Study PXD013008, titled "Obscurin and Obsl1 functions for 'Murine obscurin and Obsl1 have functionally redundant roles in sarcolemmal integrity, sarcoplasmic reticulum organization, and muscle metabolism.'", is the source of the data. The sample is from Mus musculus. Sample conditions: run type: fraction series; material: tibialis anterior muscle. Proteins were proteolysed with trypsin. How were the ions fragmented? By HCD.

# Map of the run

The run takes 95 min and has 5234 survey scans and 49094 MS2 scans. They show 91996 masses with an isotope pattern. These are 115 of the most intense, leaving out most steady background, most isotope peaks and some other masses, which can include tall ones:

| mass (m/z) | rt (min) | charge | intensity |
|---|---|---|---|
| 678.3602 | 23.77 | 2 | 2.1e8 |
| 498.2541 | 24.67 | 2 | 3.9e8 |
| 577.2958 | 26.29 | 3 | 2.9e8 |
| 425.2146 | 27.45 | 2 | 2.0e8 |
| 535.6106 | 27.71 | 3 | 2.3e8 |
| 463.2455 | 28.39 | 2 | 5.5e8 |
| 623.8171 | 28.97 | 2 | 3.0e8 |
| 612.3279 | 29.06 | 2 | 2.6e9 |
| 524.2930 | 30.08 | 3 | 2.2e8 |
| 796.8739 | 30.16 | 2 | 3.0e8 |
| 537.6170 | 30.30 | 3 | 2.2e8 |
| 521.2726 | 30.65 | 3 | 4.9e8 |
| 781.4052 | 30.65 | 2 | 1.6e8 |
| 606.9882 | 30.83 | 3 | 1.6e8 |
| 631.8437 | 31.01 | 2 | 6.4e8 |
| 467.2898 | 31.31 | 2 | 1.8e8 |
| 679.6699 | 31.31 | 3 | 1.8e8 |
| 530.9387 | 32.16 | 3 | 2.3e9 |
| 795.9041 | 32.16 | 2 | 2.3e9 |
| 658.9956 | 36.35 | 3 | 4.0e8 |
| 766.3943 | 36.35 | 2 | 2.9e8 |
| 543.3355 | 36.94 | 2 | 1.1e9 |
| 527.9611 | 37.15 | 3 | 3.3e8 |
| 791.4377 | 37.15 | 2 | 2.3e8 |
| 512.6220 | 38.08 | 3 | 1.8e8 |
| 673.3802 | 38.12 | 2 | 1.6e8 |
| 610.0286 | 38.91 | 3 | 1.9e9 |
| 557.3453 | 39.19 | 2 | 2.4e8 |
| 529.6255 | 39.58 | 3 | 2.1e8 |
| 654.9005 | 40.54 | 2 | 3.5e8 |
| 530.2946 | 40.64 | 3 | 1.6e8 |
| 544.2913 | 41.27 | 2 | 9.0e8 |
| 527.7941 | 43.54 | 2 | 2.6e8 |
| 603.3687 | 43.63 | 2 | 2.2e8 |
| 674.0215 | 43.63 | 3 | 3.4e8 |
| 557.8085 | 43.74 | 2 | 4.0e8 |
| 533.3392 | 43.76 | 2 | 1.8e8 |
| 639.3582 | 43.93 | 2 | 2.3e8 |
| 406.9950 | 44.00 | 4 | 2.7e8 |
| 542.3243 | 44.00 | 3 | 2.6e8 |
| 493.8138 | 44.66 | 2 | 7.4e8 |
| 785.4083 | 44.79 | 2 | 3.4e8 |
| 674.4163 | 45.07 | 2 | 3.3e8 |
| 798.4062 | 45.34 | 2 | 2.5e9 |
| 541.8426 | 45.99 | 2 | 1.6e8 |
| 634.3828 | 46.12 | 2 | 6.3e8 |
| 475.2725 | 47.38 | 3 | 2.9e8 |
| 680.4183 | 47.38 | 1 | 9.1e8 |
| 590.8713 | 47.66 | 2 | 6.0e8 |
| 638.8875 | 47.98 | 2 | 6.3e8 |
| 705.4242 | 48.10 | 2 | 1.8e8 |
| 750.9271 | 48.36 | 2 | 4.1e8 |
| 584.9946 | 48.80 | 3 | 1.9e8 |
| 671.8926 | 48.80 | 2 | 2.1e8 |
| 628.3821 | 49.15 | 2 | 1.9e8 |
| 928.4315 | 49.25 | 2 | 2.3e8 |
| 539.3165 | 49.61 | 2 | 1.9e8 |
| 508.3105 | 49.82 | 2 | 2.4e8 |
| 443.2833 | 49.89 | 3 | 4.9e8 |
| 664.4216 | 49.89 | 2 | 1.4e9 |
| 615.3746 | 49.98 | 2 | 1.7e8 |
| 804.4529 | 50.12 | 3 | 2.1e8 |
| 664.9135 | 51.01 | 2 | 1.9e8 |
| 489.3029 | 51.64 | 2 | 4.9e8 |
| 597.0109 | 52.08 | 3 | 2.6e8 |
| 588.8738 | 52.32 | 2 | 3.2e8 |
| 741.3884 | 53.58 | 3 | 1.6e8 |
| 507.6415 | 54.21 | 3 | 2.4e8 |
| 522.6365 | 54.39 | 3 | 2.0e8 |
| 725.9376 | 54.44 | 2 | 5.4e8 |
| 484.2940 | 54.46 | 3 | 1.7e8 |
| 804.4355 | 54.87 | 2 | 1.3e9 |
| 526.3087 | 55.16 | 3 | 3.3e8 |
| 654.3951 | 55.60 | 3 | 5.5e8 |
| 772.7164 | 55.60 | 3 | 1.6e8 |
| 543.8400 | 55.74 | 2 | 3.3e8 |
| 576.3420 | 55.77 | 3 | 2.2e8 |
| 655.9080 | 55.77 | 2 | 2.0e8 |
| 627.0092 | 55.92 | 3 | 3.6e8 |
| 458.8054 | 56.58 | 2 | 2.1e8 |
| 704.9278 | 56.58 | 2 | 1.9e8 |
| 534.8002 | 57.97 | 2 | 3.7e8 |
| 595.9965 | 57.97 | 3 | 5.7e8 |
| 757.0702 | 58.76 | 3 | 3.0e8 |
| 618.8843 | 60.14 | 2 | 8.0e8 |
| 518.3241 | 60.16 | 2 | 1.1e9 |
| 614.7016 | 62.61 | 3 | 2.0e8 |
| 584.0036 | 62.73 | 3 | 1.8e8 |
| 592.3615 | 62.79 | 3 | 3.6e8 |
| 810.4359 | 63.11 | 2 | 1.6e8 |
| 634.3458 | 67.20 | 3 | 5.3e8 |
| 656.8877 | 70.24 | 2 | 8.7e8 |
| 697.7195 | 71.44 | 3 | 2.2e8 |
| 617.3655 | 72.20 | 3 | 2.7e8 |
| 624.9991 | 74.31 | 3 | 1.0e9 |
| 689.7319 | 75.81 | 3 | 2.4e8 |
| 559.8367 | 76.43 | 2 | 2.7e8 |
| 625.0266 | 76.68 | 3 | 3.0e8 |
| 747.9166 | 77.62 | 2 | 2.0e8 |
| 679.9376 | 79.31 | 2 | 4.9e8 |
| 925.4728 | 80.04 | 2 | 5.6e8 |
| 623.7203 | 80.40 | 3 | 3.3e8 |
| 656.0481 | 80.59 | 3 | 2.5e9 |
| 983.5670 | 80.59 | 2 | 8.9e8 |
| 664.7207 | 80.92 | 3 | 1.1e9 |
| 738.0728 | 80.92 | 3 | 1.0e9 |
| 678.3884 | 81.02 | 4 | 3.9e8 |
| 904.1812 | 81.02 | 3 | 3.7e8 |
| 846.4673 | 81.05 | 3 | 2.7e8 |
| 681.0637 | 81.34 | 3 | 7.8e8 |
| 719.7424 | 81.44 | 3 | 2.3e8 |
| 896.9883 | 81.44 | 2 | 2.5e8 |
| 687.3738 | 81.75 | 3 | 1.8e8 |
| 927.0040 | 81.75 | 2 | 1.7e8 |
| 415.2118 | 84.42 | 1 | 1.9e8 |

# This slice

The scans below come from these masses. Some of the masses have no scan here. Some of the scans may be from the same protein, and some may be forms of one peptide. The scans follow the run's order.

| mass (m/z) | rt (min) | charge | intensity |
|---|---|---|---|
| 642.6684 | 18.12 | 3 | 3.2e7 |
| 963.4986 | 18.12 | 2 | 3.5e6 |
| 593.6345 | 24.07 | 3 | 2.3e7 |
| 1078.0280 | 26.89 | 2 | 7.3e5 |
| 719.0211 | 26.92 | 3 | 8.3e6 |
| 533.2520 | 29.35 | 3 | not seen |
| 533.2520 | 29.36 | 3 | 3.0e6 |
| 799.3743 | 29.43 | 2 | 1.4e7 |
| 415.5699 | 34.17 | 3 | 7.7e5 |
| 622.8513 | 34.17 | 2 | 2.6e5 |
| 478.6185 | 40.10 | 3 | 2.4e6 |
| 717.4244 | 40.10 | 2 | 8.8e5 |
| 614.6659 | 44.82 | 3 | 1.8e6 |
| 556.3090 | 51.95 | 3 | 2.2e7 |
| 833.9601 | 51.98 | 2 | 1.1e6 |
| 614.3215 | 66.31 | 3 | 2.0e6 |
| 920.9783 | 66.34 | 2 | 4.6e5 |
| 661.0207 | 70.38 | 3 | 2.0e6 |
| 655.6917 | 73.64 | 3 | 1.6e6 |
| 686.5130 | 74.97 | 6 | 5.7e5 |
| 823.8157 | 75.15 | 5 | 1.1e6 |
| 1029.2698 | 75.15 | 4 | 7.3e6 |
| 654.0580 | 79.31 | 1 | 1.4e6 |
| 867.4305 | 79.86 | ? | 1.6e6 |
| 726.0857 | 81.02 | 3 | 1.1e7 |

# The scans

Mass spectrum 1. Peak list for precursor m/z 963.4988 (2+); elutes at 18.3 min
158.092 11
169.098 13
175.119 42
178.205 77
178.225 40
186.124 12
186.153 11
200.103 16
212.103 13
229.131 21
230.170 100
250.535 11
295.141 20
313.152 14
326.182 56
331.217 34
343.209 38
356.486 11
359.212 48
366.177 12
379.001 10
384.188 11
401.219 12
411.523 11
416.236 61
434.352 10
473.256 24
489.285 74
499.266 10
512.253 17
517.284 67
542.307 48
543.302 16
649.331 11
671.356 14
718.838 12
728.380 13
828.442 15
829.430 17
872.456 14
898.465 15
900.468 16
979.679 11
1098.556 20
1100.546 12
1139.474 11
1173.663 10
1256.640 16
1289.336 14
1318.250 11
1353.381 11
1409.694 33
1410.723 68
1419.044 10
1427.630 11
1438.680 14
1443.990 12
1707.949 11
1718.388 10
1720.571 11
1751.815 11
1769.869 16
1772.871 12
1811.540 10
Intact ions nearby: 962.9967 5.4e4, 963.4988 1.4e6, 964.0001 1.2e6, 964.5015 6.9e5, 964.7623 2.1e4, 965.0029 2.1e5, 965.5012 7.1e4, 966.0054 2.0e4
What each peak is:
  175.119 y1
  343.209 y3
  542.307 y5
  898.465 y9
  1409.694 y15
  359.212 b1
  416.236 b2
  517.284 b3
  671.356 b5
  728.380 b6
  829.430 b7
  900.468 b8
  158.092 y1-NH3
  229.131 y2-NH3
  326.182 y3-NH3
  499.266 b3-H2O
  1438.680 b14-NH3
  331.217 a1
  489.285 a3
  169.098 int. PA
  200.103 int. AQ
  212.103 int. PGG
  313.152 int. GTPG
  384.188 int. PGGTA
  230.170 tag ion
Candidates:
#1 [+229.1629]-EGTPGGTAQAGVEAQPAR, 0.99
Source protein: Ryanodine receptor 1 (Ryr1, E9PZQ0)

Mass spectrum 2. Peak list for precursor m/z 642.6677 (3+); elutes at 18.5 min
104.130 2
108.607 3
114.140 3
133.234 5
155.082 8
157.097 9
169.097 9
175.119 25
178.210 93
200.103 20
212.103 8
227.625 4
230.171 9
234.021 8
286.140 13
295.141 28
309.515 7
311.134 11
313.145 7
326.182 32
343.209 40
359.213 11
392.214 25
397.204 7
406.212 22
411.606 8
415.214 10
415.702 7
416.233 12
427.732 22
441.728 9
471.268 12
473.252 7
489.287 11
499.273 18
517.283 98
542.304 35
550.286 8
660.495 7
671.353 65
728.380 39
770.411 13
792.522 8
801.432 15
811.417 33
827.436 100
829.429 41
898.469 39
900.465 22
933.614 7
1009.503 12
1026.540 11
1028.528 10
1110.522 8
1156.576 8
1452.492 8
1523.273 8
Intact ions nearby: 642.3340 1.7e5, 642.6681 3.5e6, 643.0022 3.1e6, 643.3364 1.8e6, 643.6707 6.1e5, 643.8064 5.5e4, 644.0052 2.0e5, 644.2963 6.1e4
Same neutral mass as scan 1, in a different charge state and at about the same time. Shared peaks include scan 1's b5, b6, b7, b8, y1, y3, y5 and y9.
What each peak is:
  175.119 y1
  343.209 y3
  471.268 y4
  542.304 y5
  770.411 y7
  827.436 y8
  898.469 y9
  1026.540 y10
  359.213 b1
  416.233 b2
  517.283 b3
  671.353 b5
  728.380 b6
  829.429 b7
  900.465 b8
  1028.528 b9
  1156.576 b11
  326.182 y3-NH3
  227.625 y4-NH3 2+
  1009.503 y10-NH3
  499.273 b3-H2O
  811.417 b7-H2O
  489.287 a3
  801.432 a7
  155.082 int. PG
  157.097 int. GV
  169.097 int. PA
  200.103 int. AQ
  212.103 int. PGG
  286.140 int. GVE
  230.171 tag ion
Candidates:
#1 [+229.1629]-EGTPGGTAQAGVEAQPAR, 0.99
Source protein: Ryanodine receptor 1 (Ryr1, E9PZQ0)

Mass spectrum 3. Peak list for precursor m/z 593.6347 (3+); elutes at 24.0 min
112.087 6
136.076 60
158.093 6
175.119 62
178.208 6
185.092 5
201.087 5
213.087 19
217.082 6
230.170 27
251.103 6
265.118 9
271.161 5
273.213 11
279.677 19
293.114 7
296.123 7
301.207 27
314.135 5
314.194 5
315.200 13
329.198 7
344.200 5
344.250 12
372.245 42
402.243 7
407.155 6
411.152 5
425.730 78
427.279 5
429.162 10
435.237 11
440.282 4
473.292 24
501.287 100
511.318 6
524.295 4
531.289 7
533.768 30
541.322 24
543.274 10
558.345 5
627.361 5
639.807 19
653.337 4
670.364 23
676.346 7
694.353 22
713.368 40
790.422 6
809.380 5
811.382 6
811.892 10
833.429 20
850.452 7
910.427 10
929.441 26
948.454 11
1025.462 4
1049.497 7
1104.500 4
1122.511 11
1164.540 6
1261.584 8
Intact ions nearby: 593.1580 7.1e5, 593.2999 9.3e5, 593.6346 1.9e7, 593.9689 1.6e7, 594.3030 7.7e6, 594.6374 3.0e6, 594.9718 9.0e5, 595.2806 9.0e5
What each peak is:
  175.119 y1
  558.345 y4
  279.677 y4 2+
  344.200 y5 2+
  850.452 y6
  425.730 y6 2+
  533.768 y8 2+
  639.807 y10 2+
  301.207 b1
  372.245 b2
  501.287 b3
  713.368 b5
  929.441 b7
  158.093 y1-NH3
  314.194 y2-NH3
  427.279 y3-NH3
  541.322 y4-NH3
  271.161 y4-NH3 2+
  670.364 y5-NH3
  833.429 y6-NH3
  948.454 y7-NH3
  1049.497 y8-NH3
  1261.584 y10-NH3
  273.213 a1
  344.250 a2
  473.292 a3
  185.092 int. PD-CO
  201.087 int. AE
  213.087 int. PD
  217.082 int. DT
  265.118 int. YE-CO
  293.114 int. YE
  296.123 int. PDT-H2O
  314.135 int. PDT
  407.155 int. YEN
  429.162 int. PDTD
  112.087 immonium R-NH3
  136.076 immonium Y
  230.170 tag ion
Candidates:
#1 [+229.1629]-AAEPDTDYENLRR, 0.99
Source protein: Ryanodine receptor 1 (Ryr1, E9PZQ0)

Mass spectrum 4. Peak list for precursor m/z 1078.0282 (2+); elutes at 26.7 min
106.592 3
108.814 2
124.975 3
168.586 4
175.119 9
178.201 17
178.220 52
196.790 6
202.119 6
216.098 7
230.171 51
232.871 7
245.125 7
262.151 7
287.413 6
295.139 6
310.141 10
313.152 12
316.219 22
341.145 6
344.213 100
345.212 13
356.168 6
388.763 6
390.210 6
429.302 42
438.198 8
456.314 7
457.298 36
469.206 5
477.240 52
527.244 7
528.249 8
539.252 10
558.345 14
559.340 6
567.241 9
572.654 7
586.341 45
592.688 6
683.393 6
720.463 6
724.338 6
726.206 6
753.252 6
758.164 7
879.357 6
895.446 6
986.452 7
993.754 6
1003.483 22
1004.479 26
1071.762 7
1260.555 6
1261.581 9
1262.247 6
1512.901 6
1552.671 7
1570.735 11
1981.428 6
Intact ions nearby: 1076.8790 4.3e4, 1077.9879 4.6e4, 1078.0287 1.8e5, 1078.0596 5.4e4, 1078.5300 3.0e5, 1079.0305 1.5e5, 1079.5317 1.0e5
What each peak is:
  175.119 y1
  262.151 y2
  390.210 y3
  477.240 y4
  1003.483 y9
  344.213 b1
  457.298 b2
  586.341 b3
  683.393 b4
  245.125 y2-NH3
  986.452 y9-NH3
  1552.671 y14-NH3
  316.219 a1
  429.302 a2
  558.345 a3
  216.098 int. SQ
  295.139 int. PSQ-H2O
  310.141 int. PPD
  313.152 int. PSQ
  341.145 int. PDQ
  438.198 int. PPDQ
  527.244 int. PSQVD
  567.241 int. PPDQE
  230.171 tag ion
  1004.479 y9 13C
Candidates:
#1 [+229.1629]-NIEPPDQEPSQVDSQSR, 0.99
Source protein: Ryanodine receptor 1 (Ryr1, E9PZQ0)

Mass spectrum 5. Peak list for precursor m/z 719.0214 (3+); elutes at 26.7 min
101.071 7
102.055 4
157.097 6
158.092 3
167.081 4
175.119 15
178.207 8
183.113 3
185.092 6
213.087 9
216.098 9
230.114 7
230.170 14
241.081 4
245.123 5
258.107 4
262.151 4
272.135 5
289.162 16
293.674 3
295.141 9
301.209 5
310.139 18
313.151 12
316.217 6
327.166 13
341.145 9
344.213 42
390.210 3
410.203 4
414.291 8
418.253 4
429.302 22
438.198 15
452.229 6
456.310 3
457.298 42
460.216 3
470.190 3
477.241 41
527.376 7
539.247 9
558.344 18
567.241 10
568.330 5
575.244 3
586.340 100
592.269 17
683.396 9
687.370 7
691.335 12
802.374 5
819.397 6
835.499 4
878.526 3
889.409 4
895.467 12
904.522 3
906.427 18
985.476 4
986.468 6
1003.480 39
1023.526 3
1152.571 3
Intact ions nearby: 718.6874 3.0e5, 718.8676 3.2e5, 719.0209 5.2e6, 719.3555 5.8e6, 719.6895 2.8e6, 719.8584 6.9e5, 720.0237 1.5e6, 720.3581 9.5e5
Same neutral mass as scan 4, in a different charge state and at about the same time. Shared peaks include that scan's b2, b3, b4, y1, y2, y3, y4 and y9.
What each peak is:
  175.119 y1
  262.151 y2
  390.210 y3
  477.241 y4
  592.269 y5
  691.335 y6
  819.397 y7
  410.203 y7 2+
  906.427 y8
  1003.480 y9
  344.213 b1
  457.298 b2
  586.340 b3
  683.396 b4
  895.467 b6
  1023.526 b7
  1152.571 b8
  158.092 y1-NH3
  245.123 y2-NH3
  460.216 y4-NH3
  575.244 y5-NH3
  802.374 y7-NH3
  889.409 y8-NH3
  985.476 y9-H2O
  568.330 b3-H2O
  316.217 a1
  429.302 a2
  558.344 a3
  157.097 int. PS-CO
  167.081 int. PS-H2O
  185.092 int. PS
  213.087 int. PD
  216.098 int. SQ
  230.114 int. QE-CO
  258.107 int. QE
  295.141 int. PSQ-H2O
  310.139 int. PPD
  313.151 int. PSQ
  341.145 int. PDQ
  438.198 int. PPDQ
  470.190 int. PDQE
  567.241 int. PPDQE
  101.071 immonium Q
  102.055 immonium E
  230.170 tag ion
Candidates:
#1 [+229.1629]-NIEPPDQEPSQVDSQSR, 0.99
Source protein: Ryanodine receptor 1 (Ryr1, E9PZQ0)

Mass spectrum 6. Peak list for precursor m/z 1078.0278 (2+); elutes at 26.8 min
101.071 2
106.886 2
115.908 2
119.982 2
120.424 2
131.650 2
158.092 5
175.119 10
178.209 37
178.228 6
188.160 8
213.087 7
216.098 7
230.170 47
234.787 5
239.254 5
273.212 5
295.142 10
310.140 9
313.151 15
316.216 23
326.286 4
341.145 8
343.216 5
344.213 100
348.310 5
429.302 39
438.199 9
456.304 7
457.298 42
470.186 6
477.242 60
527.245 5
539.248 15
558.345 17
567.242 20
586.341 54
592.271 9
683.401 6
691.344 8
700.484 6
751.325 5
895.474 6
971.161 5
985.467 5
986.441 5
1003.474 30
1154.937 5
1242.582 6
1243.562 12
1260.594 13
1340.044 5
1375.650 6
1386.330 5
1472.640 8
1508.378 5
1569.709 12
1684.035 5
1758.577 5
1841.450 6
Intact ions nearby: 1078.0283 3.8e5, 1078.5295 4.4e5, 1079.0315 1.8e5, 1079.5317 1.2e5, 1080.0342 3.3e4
The same precursor as scan 4 and at about the same time. Recurring here: that scan's b1, b2, b3, b4, y1, y4 and y9.
What each peak is:
  175.119 y1
  477.242 y4
  592.271 y5
  691.344 y6
  1003.474 y9
  1260.594 y11
  1569.709 y14
  344.213 b1
  457.298 b2
  586.341 b3
  683.401 b4
  895.474 b6
  158.092 y1-NH3
  985.467 y9-H2O
  986.441 y9-NH3
  1242.582 y11-H2O
  1243.562 y11-NH3
  316.216 a1
  429.302 a2
  558.345 a3
  213.087 int. PD
  216.098 int. SQ
  295.142 int. PSQ-H2O
  310.140 int. PPD
  313.151 int. PSQ
  341.145 int. PDQ
  438.199 int. PPDQ
  470.186 int. PDQE
  527.245 int. PSQVD
  567.242 int. PPDQE
  101.071 immonium Q
  230.170 tag ion
Candidates:
#1 [+229.1629]-NIEPPDQEPSQVDSQSR, 0.99
Source protein: Ryanodine receptor 1 (Ryr1, E9PZQ0)

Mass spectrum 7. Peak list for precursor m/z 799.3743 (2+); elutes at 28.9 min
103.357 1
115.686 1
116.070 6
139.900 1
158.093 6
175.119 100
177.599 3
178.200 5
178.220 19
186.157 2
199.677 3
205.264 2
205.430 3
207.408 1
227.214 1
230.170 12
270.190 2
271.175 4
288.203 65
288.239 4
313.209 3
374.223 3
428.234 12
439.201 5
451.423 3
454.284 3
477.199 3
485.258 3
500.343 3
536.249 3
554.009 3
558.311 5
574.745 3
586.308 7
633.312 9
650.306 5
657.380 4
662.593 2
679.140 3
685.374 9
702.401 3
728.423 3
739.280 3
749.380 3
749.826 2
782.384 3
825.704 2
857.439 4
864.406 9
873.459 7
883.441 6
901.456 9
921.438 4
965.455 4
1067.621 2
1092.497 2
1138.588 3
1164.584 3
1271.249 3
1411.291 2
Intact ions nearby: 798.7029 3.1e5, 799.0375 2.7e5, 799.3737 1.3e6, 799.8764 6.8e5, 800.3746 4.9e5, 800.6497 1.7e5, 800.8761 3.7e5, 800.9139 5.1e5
What each peak is:
  175.119 y1
  288.203 y2
  439.201 y3
  536.249 y4
  633.312 y5
  650.306 b4
  749.380 b5
  864.406 b6
  965.455 b7
  158.093 y1-NH3
  271.175 y2-NH3
  485.258 b3-CH4SO
  586.308 b4-CH4SO
  685.374 b5-CH4SO
  901.456 b7-CH4SO
  230.170 tag ion
Candidates:
#1 [+229.1629]-M[+15.9949]DGTVDTPPC[+47.9847]LR, 0.90
Source protein: Ryanodine receptor 1 (Ryr1, E9PZQ0)

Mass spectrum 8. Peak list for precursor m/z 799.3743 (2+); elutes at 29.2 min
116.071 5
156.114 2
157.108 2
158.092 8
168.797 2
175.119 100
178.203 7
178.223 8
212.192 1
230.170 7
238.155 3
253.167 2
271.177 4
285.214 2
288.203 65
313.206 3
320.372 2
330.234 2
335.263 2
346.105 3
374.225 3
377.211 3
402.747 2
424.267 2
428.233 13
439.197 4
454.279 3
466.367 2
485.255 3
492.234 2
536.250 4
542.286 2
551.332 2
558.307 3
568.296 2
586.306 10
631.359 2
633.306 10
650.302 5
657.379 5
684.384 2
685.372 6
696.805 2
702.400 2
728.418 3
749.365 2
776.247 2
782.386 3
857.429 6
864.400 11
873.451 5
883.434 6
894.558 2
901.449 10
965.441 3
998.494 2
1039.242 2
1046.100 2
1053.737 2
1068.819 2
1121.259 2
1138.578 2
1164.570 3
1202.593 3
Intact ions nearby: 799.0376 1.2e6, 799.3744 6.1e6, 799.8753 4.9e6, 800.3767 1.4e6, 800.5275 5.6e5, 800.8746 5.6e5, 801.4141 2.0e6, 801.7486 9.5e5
The same precursor as scan 7 and at about the same time. Recurring here: scan 7's b5, b6, b7, y1, y2, y3, y4 and y5.
What each peak is:
  175.119 y1
  288.203 y2
  439.197 y3
  536.250 y4
  633.306 y5
  377.211 b1
  492.234 b2
  650.302 b4
  749.365 b5
  864.400 b6
  965.441 b7
  157.108 y1-H2O
  158.092 y1-NH3
  271.177 y2-NH3
  428.233 b2-CH4SO
  485.255 b3-CH4SO
  586.306 b4-CH4SO
  685.372 b5-CH4SO
  901.449 b7-CH4SO
  998.494 b8-CH4SO
  346.105 int. PPC[+47.9847]
  230.170 tag ion
Candidates:
#1 [+229.1629]-M[+15.9949]DGTVDTPPC[+47.9847]LR, 0.90
Source protein: Ryanodine receptor 1 (Ryr1, E9PZQ0)

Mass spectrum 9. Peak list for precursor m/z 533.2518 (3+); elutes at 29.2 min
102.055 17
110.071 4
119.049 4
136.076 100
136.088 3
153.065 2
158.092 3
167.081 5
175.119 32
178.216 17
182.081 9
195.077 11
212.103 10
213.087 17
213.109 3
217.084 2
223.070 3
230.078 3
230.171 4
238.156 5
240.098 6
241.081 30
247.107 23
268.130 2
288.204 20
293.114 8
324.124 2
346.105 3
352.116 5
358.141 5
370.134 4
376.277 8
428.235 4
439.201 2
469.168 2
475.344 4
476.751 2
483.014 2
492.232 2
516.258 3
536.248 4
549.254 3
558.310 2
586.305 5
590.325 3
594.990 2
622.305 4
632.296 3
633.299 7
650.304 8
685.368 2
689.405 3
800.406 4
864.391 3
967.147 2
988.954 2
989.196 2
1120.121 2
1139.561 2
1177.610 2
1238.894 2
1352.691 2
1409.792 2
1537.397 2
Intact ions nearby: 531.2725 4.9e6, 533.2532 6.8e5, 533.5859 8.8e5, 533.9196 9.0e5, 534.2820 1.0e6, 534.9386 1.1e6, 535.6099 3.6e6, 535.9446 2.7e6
Same neutral mass as scan 7, in a different charge state and at about the same time. Recurring here: scan 7's b4, b6, y1, y2, y3, y4 and y5.
What each peak is:
  175.119 y1
  288.204 y2
  439.201 y3
  536.248 y4
  633.299 y5
  492.232 b2
  549.254 b3
  650.304 b4
  864.391 b6
  158.092 y1-NH3
  428.235 b2-CH4SO
  586.305 b4-CH4SO
  632.296 b4-H2O
  685.368 b5-CH4SO
  622.305 a4
  230.171 tag ion
Candidates:
#1 [+229.1629]-M[+15.9949]DGTVDTPPC[+47.9847]LR, 0.90
Source protein: Ryanodine receptor 1 (Ryr1, E9PZQ0)

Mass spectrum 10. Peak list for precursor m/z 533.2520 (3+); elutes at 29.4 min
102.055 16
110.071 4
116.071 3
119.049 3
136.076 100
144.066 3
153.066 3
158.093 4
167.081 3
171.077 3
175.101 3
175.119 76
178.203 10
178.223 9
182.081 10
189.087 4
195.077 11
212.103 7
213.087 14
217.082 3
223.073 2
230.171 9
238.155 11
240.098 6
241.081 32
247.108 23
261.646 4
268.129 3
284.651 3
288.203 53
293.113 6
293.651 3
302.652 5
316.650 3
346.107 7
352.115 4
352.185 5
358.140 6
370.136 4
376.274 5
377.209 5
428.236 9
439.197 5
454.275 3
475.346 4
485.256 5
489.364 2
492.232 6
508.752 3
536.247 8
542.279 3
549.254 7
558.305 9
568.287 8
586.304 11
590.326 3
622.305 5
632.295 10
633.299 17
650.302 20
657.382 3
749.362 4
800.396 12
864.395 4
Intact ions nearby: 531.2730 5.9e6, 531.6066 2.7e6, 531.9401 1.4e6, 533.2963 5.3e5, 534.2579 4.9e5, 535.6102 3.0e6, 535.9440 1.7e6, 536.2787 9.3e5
The same neutral mass as scan 7, at another charge and at about the same time. The peaks in common include that scan's b4, b6, y1, y2, y3, y4 and y5.
What each peak is:
  175.119 y1
  288.203 y2
  439.197 y3
  536.247 y4
  633.299 y5
  377.209 b1
  492.232 b2
  549.254 b3
  650.302 b4
  749.362 b5
  864.395 b6
  158.093 y1-NH3
  428.236 b2-CH4SO
  485.256 b3-CH4SO
  586.304 b4-CH4SO
  632.295 b4-H2O
  800.396 b6-CH4SO
  622.305 a4
  346.107 int. PPC[+47.9847]
  230.171 tag ion
Candidates:
#1 [+229.1629]-M[+15.9949]DGTVDTPPC[+47.9847]LR, 0.90
Source protein: Ryanodine receptor 1 (Ryr1, E9PZQ0)

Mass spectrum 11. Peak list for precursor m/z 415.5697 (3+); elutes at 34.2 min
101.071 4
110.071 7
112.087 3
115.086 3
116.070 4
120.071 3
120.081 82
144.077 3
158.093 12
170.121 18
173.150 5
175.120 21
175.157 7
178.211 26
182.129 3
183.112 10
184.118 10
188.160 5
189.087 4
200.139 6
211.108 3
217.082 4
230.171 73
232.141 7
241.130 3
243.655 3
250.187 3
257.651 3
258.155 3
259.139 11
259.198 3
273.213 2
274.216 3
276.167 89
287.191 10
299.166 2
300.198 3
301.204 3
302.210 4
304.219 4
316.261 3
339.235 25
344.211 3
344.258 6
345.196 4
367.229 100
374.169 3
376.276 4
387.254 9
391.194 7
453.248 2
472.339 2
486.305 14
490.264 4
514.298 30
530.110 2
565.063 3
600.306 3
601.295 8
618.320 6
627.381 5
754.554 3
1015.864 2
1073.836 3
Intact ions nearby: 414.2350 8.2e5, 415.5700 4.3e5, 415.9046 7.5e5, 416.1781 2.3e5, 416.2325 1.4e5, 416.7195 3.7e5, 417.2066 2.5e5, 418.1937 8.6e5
What each peak is:
  175.120 y1
  276.167 y2
  391.194 y3
  490.264 y4
  618.320 y5
  367.229 b1
  184.118 b1 2+
  514.298 b2
  257.651 b2 2+
  627.381 b3
  158.093 y1-NH3
  258.155 y2-H2O
  259.139 y2-NH3
  374.169 y3-NH3
  600.306 y5-H2O
  601.295 y5-NH3
  339.235 a1
  486.305 a2
  189.087 int. DT-CO
  217.082 int. DT
  101.071 immonium Q
  110.071 immonium H
  112.087 immonium R-NH3
  120.081 immonium F
  230.171 tag ion
Candidates:
#1 [+229.1629]-HFLQVDTR, 0.99
Source protein: Ryanodine receptor 1 (Ryr1, E9PZQ0)

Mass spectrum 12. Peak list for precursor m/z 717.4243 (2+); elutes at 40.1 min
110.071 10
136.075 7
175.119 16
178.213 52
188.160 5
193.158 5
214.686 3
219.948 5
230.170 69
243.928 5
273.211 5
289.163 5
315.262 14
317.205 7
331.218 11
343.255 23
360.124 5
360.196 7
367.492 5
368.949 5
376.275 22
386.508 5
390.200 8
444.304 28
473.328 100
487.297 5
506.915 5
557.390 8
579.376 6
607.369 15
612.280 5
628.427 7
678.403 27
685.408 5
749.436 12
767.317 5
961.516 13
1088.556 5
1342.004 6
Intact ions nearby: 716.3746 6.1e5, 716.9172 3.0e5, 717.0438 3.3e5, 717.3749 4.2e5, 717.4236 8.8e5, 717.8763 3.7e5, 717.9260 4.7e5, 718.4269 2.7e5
What each peak is:
  376.275 y1
  473.328 y2
  685.408 y4
  343.255 b1
  444.304 b2
  607.369 b3
  678.403 b4
  749.436 b5
  961.516 b7
  315.262 a1
  579.376 a3
  136.075 immonium Y
  230.170 tag ion
Candidates:
#1 [+229.1629]-LTYAAPDPK[+229.1629], 0.99
Source protein: Ryanodine receptor 1 (Ryr1, E9PZQ0)

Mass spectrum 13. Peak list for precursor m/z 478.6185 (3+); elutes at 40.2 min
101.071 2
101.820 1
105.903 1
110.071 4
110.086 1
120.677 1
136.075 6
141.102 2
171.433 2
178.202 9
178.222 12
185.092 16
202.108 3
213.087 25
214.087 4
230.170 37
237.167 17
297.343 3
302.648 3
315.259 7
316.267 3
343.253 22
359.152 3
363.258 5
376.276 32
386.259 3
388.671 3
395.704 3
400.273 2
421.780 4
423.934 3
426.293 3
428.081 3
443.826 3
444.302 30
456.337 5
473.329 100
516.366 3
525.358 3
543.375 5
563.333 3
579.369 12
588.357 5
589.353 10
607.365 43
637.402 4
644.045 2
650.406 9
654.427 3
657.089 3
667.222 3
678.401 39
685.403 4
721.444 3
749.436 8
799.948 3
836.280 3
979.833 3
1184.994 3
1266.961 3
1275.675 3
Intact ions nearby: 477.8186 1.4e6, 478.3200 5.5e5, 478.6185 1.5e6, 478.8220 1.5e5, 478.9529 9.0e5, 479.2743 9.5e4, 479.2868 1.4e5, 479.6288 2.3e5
The same neutral mass as scan 12, at another charge and at about the same time. Recurring here: that scan's b1, b2, b3, b4, b5, y1, y2 and y4.
What each peak is:
  376.276 y1
  473.329 y2
  237.167 y2 2+
  588.357 y3
  685.403 y4
  343.253 b1
  444.302 b2
  607.365 b3
  678.401 b4
  749.436 b5
  426.293 b2-H2O
  589.353 b3-H2O
  315.259 a1
  579.369 a3
  650.406 a4
  721.444 a5
  185.092 int. PD-CO
  213.087 int. PD
  136.075 immonium Y
  230.170 tag ion
Candidates:
#1 [+229.1629]-LTYAAPDPK[+229.1629], 0.99
Source protein: Ryanodine receptor 1 (Ryr1, E9PZQ0)

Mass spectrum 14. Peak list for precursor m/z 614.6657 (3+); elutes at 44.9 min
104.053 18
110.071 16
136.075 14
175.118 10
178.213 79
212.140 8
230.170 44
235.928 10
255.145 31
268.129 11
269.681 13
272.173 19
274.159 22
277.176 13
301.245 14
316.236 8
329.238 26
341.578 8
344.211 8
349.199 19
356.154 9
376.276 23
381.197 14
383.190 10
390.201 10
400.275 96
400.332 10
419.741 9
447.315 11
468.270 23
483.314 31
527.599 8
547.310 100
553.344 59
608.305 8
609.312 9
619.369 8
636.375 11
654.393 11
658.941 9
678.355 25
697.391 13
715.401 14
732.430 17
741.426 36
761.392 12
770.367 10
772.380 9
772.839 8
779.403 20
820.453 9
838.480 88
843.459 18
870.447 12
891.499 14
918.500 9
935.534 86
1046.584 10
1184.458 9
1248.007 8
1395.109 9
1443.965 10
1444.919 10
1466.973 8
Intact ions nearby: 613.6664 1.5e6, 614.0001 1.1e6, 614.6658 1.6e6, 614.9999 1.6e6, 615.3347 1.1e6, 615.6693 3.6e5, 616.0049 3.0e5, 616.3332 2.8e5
What each peak is:
  175.118 y1
  272.173 y2
  553.344 y5
  277.176 y5 2+
  654.393 y6
  741.426 y7
  838.480 y8
  419.741 y8 2+
  935.534 y9
  468.270 y9 2+
  329.238 b1
  400.275 b2
  547.310 b3
  678.355 b4
  779.403 b5
  255.145 y2-NH3
  636.375 y6-H2O
  918.500 y9-NH3
  483.314 b3-CH4SO
  715.401 b5-CH4SO
  761.392 b5-H2O
  843.459 b6-CH4SO
  301.245 a1
  383.190 int. PPST
  104.053 immonium M
  230.170 tag ion
Candidates:
#1 [+229.1629]-VAM[+15.9949]MTQPPSTPALPR, 0.99
Source protein: Ryanodine receptor 1 (Ryr1, E9PZQ0)

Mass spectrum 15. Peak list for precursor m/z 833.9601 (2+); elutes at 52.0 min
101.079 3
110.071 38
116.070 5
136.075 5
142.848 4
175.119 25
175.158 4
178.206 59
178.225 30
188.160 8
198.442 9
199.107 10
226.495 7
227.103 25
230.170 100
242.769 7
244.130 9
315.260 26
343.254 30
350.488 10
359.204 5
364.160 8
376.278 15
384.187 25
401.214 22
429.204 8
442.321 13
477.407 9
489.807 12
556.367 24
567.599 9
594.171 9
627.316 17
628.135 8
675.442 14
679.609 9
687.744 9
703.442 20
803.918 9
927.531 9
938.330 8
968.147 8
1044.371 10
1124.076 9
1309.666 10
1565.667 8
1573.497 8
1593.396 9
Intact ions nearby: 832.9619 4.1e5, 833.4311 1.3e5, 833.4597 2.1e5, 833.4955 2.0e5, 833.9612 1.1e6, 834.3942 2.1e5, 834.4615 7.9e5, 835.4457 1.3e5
What each peak is:
  175.119 y1
  401.214 y3
  627.316 y5
  343.254 b1
  442.321 b2
  556.367 b3
  703.442 b4
  927.531 b6
  384.187 y3-NH3
  315.260 a1
  675.442 a4
  110.071 immonium H
  230.170 tag ion
Candidates:
#1 [+229.1629]-LVNFHSLPEPER, 0.99
Source protein: Ryanodine receptor 1 (Ryr1, E9PZQ0)

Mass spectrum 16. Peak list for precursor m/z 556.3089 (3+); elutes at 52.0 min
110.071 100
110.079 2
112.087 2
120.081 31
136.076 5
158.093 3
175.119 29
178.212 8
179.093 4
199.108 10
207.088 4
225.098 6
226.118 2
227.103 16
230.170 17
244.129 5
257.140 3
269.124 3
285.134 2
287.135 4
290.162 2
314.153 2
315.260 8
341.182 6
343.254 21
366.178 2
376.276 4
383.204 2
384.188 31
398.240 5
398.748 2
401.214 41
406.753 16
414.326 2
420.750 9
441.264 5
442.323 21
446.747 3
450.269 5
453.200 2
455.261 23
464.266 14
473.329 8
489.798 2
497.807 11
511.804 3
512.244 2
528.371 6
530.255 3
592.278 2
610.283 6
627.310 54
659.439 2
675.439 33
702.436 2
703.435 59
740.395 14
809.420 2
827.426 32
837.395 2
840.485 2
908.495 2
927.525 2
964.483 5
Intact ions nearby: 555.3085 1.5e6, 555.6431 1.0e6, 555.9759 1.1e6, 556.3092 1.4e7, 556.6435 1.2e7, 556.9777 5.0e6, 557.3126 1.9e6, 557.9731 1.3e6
Same neutral mass as scan 15, at another charge and at about the same time. Recurring here: that scan's b1, b2, b4, b6, y1, y3 and y5.
What each peak is:
  175.119 y1
  401.214 y3
  530.255 y4
  627.310 y5
  740.395 y6
  827.426 y7
  964.483 y8
  343.254 b1
  442.323 b2
  703.435 b4
  840.485 b5
  420.750 b5 2+
  927.525 b6
  464.266 b6 2+
  158.093 y1-NH3
  287.135 y2-NH3
  383.204 y3-H2O
  384.188 y3-NH3
  512.244 y4-H2O
  610.283 y5-NH3
  809.420 y7-H2O
  455.261 b6-H2O 2+
  511.804 b7-H2O 2+
  315.260 a1
  414.326 a2
  528.371 a3
  675.439 a4
  199.108 int. PE-CO
  207.088 int. HS-H2O
  225.098 int. HS
  227.103 int. PE
  257.140 int. FH-CO
  285.134 int. FH
  453.200 int. PEPE
  110.071 immonium H
  112.087 immonium R-NH3
  120.081 immonium F
  230.170 tag ion
Candidates:
#1 [+229.1629]-LVNFHSLPEPER, 0.99
Source protein: Ryanodine receptor 1 (Ryr1, E9PZQ0)

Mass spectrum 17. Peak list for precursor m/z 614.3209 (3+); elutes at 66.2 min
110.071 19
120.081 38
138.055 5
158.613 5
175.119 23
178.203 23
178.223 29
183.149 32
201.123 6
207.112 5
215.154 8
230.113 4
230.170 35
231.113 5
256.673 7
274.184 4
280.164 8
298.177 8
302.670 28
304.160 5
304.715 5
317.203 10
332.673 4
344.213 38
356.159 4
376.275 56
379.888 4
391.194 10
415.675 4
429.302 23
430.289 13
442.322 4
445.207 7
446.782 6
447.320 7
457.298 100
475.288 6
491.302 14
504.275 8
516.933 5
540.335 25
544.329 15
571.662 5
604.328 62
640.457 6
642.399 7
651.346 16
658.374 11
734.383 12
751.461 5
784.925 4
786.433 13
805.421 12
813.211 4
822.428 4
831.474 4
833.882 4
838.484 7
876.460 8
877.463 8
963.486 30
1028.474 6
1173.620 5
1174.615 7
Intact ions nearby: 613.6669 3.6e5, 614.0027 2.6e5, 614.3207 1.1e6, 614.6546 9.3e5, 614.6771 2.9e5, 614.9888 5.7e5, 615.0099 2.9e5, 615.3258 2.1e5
What each peak is:
  175.119 y1
  304.160 y2
  391.194 y3
  504.275 y4
  651.346 y5
  344.213 b1
  457.298 b2
  604.328 b3
  734.383 y6-CH4SO
  805.421 y7-CH4SO
  876.460 y8-CH4SO
  963.486 y9-CH4SO
  1173.620 y11-CH4SO
  540.335 b3-CH4SO
  429.302 a2
  230.113 int. SAA
  280.164 int. PLS-H2O
  298.177 int. PLS
  120.081 immonium F
  230.170 tag ion
  877.463 y8-CH4SO 13C
  1174.615 y11-CH4SO 13C
Candidates:
#1 [+229.1629]-NIM[+15.9949]PLSAAM[+15.9949]FLSER, 0.99
Source protein: Ryanodine receptor 1 (Ryr1, E9PZQ0)

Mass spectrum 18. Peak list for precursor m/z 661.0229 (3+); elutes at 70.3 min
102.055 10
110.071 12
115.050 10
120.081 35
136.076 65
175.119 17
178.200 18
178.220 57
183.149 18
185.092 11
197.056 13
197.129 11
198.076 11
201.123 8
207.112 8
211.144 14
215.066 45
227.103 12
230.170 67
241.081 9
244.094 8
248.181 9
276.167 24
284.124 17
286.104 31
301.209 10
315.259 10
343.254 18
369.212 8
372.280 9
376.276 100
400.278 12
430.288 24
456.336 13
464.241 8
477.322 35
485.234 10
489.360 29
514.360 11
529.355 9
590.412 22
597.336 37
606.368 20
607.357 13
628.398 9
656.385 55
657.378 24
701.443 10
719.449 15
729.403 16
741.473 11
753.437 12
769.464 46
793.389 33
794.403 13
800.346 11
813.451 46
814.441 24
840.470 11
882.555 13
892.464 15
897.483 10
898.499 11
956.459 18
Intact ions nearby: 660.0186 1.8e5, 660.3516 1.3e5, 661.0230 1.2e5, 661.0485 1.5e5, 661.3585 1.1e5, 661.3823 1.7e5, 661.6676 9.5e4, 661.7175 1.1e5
What each peak is:
  175.119 y1
  276.167 y2
  813.451 y7
  464.241 b2
  793.389 b5
  956.459 b6
  485.234 y4-NH3
  729.403 b5-CH4SO
  892.464 b6-CH4SO
  102.055 immonium E
  136.076 immonium Y
  230.170 tag ion
Candidates:
#1 [+229.1629]-SM[+15.9949]LSEYIVPLTPETR, 0.90
Source protein: Ryanodine receptor 1 (Ryr1, E9PZQ0)
Probable co-eluting peptide: [+229.1629]-LSPELLTTGSFETK[+229.1629], 3+, precursor 661.05. Ions: y1 376.276, b2 430.288, y2 477.322, y3 606.368, b4 656.385, y4 753.437, b5 769.464, y5 840.470, b6 882.555, y6 897.483

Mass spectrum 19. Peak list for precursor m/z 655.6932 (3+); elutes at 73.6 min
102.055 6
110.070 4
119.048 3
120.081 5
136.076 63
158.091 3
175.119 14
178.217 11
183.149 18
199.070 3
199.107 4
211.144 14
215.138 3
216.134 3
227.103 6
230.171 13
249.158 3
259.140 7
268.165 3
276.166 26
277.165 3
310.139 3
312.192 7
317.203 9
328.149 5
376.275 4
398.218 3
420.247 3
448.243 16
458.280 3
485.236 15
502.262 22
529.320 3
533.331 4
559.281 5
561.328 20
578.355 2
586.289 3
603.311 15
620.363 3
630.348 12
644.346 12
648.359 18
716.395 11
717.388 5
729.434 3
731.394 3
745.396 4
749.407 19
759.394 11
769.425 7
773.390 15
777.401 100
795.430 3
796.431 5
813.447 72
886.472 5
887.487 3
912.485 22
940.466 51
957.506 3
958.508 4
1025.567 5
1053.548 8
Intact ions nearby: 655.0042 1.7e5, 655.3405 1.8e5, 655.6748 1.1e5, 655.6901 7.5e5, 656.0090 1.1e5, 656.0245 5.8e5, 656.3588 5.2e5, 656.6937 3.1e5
Against scan 18, this peptide measures about 15.99 Da lighter. Shared peaks include that scan's y1, y2 and y7. Moved by the same mass: that scan's b2 to 448.243, b5 to 777.401, b6 to 940.466.
What each peak is:
  175.119 y1
  276.166 y2
  502.262 y4
  603.311 y5
  716.395 y6
  813.447 y7
  317.203 b1
  448.243 b2
  561.328 b3
  648.359 b4
  777.401 b5
  940.466 b6
  1053.548 b7
  158.091 y1-NH3
  259.140 y2-NH3
  485.236 y4-NH3
  586.289 y5-NH3
  795.430 y7-H2O
  398.218 y7-H2O 2+
  630.348 b4-H2O
  759.394 b5-H2O
  420.247 a2
  533.331 a3
  620.363 a4
  749.407 a5
  183.149 int. PL-CO
  199.107 int. TP
  211.144 int. PL
  215.138 int. LT
  227.103 int. PE
  310.139 int. TPE-H2O
  312.192 int. PLT
  328.149 int. TPE
  102.055 immonium E
  136.076 immonium Y
  230.171 tag ion
Candidates:
#1 [+229.1629]-SMLSEYIVPLTPETR, 0.99
Source protein: Ryanodine receptor 1 (Ryr1, E9PZQ0)

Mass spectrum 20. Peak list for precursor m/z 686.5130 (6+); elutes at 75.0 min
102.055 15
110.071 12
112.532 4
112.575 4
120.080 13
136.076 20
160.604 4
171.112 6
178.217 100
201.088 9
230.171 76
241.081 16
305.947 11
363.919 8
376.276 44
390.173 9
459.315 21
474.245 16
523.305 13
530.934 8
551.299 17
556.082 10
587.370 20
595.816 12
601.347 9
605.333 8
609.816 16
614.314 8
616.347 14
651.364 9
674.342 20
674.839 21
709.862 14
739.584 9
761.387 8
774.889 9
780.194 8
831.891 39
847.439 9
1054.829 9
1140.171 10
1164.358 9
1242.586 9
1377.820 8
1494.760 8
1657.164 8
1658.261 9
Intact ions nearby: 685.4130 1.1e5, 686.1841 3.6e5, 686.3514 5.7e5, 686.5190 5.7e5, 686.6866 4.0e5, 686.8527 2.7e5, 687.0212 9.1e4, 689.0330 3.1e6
What each peak is:
  376.276 y1
  523.305 y2
  651.364 y3
  474.245 b2
  609.816 b6 2+
  674.342 b7 2+
  709.862 b8 2+
  831.891 b10 2+
  459.315 y2-CH4SO
  587.370 y3-CH4SO
  616.347 int. EEK[+229.1629]
  102.055 immonium E
  230.171 tag ion
  674.839 b7 2+ 13C
Candidates:
#1 [+229.1629]-EDEEK[+229.1629]EEAEDAAEEEK[+229.1629]EELEEGLLQM[+15.9949]K[+229.1629] via the M+2 peak, 0.90
Source protein: Ryanodine receptor 1 (Ryr1, E9PZQ0)

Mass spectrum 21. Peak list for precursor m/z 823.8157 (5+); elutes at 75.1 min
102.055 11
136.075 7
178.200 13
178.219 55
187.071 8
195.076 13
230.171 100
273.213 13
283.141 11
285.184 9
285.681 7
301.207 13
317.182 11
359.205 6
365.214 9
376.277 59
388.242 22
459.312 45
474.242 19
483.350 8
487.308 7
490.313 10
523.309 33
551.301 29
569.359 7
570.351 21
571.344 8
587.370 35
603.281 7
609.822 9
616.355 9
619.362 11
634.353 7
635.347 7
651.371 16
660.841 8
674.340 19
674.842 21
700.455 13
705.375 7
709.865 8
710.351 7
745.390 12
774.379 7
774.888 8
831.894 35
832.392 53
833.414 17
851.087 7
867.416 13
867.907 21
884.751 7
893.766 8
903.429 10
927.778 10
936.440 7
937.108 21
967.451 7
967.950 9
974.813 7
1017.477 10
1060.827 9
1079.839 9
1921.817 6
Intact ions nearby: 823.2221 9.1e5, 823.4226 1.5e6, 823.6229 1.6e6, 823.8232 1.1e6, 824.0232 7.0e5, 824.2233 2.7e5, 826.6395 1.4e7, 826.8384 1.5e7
What each peak is:
  376.277 y1
  523.309 y2
  651.371 y3
  474.242 b2
  603.281 b3
  609.822 b6 2+
  674.340 b7 2+
  709.865 b8 2+
  774.379 b9 2+
  831.894 b10 2+
  867.416 b11 2+
  967.451 b13 2+
  936.440 b18 3+
  459.312 y2-CH4SO
  587.370 y3-CH4SO
  700.455 y4-CH4SO
  616.355 int. EEK[+229.1629]
  745.390 int. EEK[+229.1629]E
  102.055 immonium E
  230.171 tag ion
  674.842 b7 2+ 13C
  774.888 b9 2+ 13C
  832.392 b10 2+ 13C
  967.950 b13 2+ 13C
Candidates:
#1 [+229.1629]-EDEEK[+229.1629]EEAEDAAEEEK[+229.1629]EELEEGLLQM[+15.9949]K[+229.1629] via the M+3 peak, 0.99
Source protein: Ryanodine receptor 1 (Ryr1, E9PZQ0)

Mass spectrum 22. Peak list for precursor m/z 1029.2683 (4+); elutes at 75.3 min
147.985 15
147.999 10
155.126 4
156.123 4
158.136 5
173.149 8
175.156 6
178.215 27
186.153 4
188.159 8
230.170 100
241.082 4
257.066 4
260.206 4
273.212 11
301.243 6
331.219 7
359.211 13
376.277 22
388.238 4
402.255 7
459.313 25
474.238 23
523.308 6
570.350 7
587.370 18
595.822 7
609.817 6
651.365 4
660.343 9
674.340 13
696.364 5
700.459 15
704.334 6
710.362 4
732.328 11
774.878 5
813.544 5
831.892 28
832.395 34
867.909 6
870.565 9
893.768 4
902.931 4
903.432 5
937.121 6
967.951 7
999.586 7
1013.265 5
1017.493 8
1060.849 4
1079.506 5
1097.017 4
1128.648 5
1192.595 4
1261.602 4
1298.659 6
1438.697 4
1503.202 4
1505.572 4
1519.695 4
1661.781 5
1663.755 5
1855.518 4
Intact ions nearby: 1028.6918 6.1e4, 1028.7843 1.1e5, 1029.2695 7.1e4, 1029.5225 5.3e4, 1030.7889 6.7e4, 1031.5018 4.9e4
What each peak is:
  376.277 y1
  523.308 y2
  651.365 y3
  359.211 b1
  474.238 b2
  732.328 b4
  609.817 b6 2+
  674.340 b7 2+
  831.892 b10 2+
  902.931 b12 2+
  459.313 y2-CH4SO
  587.370 y3-CH4SO
  700.459 y4-CH4SO
  813.544 y5-CH4SO
  870.565 y6-CH4SO
  1128.648 y8-CH4SO
  1438.697 y21-H2O 2+
  331.219 a1
  704.334 a4
  230.170 tag ion
  832.395 b10 2+ 13C
  903.432 b12 2+ 13C
Candidates:
#1 [+229.1629]-EDEEK[+229.1629]EEAEDAAEEEK[+229.1629]EELEEGLLQM[+15.9949]K[+229.1629] via the M+2 peak, 0.90
Source protein: Ryanodine receptor 1 (Ryr1, E9PZQ0)

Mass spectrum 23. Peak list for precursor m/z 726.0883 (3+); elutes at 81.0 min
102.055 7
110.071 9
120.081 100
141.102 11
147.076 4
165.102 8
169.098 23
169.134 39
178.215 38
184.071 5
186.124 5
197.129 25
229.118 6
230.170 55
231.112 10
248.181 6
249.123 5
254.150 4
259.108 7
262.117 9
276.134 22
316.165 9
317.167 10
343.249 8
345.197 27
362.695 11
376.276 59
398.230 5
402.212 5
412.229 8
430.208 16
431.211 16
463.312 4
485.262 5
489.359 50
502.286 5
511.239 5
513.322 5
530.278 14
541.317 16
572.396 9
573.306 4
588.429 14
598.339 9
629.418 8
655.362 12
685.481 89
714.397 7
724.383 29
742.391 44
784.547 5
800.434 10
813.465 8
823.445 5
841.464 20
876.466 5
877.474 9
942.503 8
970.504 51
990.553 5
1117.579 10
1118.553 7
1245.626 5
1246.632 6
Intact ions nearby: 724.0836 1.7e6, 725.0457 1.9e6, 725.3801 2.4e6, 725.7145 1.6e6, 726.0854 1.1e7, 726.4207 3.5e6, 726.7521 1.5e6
What each peak is:
  376.276 y1
  489.359 y2
  588.429 y3
  685.481 y4
  784.547 y5
  345.197 b1
  541.317 b3
  598.339 b4
  655.362 b5
  742.391 b6
  841.464 b7
  970.504 b8
  1117.579 b9
  1245.626 b10
  724.383 b6-H2O
  823.445 b7-H2O
  513.322 a3
  714.397 a6
  813.465 a7
  942.503 a8
  169.134 int. PV-CO
  197.129 int. PV
  229.118 int. VE
  254.150 int. PVG
  276.134 int. FQ
  102.055 immonium E
  120.081 immonium F
  230.170 tag ion
  1246.632 b10 13C
Candidates:
#1 [+229.1629]-DPVGGSVEFQFVPVLK[+229.1629], 0.99
Source protein: Ryanodine receptor 1 (Ryr1, E9PZQ0) (or a close relative)

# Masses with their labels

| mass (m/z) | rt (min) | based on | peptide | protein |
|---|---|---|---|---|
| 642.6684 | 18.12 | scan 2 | [+229.1629]-EGTPGGTAQAGVEAQPAR | Ryr1 |
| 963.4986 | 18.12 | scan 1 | [+229.1629]-EGTPGGTAQAGVEAQPAR | Ryr1 |
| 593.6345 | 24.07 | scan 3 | [+229.1629]-AAEPDTDYENLRR | Ryr1 |
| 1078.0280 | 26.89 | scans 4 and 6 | [+229.1629]-NIEPPDQEPSQVDSQSR | Ryr1 |
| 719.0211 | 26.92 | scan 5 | [+229.1629]-NIEPPDQEPSQVDSQSR | Ryr1 |
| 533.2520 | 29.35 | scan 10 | [+229.1629]-M[+15.9949]DGTVDTPPC[+47.9847]LR | Ryr1 |
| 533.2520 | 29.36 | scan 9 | [+229.1629]-M[+15.9949]DGTVDTPPC[+47.9847]LR | Ryr1 |
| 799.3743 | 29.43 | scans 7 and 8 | [+229.1629]-M[+15.9949]DGTVDTPPC[+47.9847]LR | Ryr1 |
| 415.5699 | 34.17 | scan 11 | [+229.1629]-HFLQVDTR | Ryr1 |
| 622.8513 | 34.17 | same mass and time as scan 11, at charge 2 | [+229.1629]-HFLQVDTR | Ryr1 |
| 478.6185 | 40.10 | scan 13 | [+229.1629]-LTYAAPDPK[+229.1629] | Ryr1 |
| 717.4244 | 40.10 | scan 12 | [+229.1629]-LTYAAPDPK[+229.1629] | Ryr1 |
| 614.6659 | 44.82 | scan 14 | [+229.1629]-VAM[+15.9949]MTQPPSTPALPR | Ryr1 |
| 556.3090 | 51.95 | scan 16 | [+229.1629]-LVNFHSLPEPER | Ryr1 |
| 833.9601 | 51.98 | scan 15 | [+229.1629]-LVNFHSLPEPER | Ryr1 |
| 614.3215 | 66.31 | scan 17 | [+229.1629]-NIM[+15.9949]PLSAAM[+15.9949]FLSER | Ryr1 |
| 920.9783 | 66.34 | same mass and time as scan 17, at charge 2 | [+229.1629]-NIM[+15.9949]PLSAAM[+15.9949]FLSER | Ryr1 |
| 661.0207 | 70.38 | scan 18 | [+229.1629]-SM[+15.9949]LSEYIVPLTPETR | Ryr1 |
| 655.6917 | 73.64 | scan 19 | [+229.1629]-SMLSEYIVPLTPETR | Ryr1 |
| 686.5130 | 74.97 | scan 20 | [+229.1629]-EDEEK[+229.1629]EEAEDAAEEEK[+229.1629]EELEEGLLQM[+15.9949]K[+229.1629] via the M+2 peak | Ryr1 |
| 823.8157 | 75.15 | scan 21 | [+229.1629]-EDEEK[+229.1629]EEAEDAAEEEK[+229.1629]EELEEGLLQM[+15.9949]K[+229.1629] via the M+3 peak | Ryr1 |
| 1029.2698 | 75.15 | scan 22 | [+229.1629]-EDEEK[+229.1629]EEAEDAAEEEK[+229.1629]EELEEGLLQM[+15.9949]K[+229.1629] via the M+2 peak | Ryr1 |
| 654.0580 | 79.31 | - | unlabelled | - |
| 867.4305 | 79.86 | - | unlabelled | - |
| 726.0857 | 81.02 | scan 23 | [+229.1629]-DPVGGSVEFQFVPVLK[+229.1629] | Ryr1 (or a close relative) |

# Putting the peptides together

- Scans 1, 2, 3, 4, 5, 6, 7, 8, 9, 10, 11, 12, 13, 14, 15, 16, 17, 18, 19, 20, 21, 22 and 23: 12 peptides of Ryanodine receptor 1 (Ryr1, E9PZQ0). These scans cover residues 358-366, 908-919, 1053-1069, 1261-1272, 1326-1338, 1356-1373, 1397-1411, 1572-1585, 1612-1619, 1730-1744, 1830-1845 and 1905-1931 of its 5035 residues. 1 of the peptides could also come from a close relative.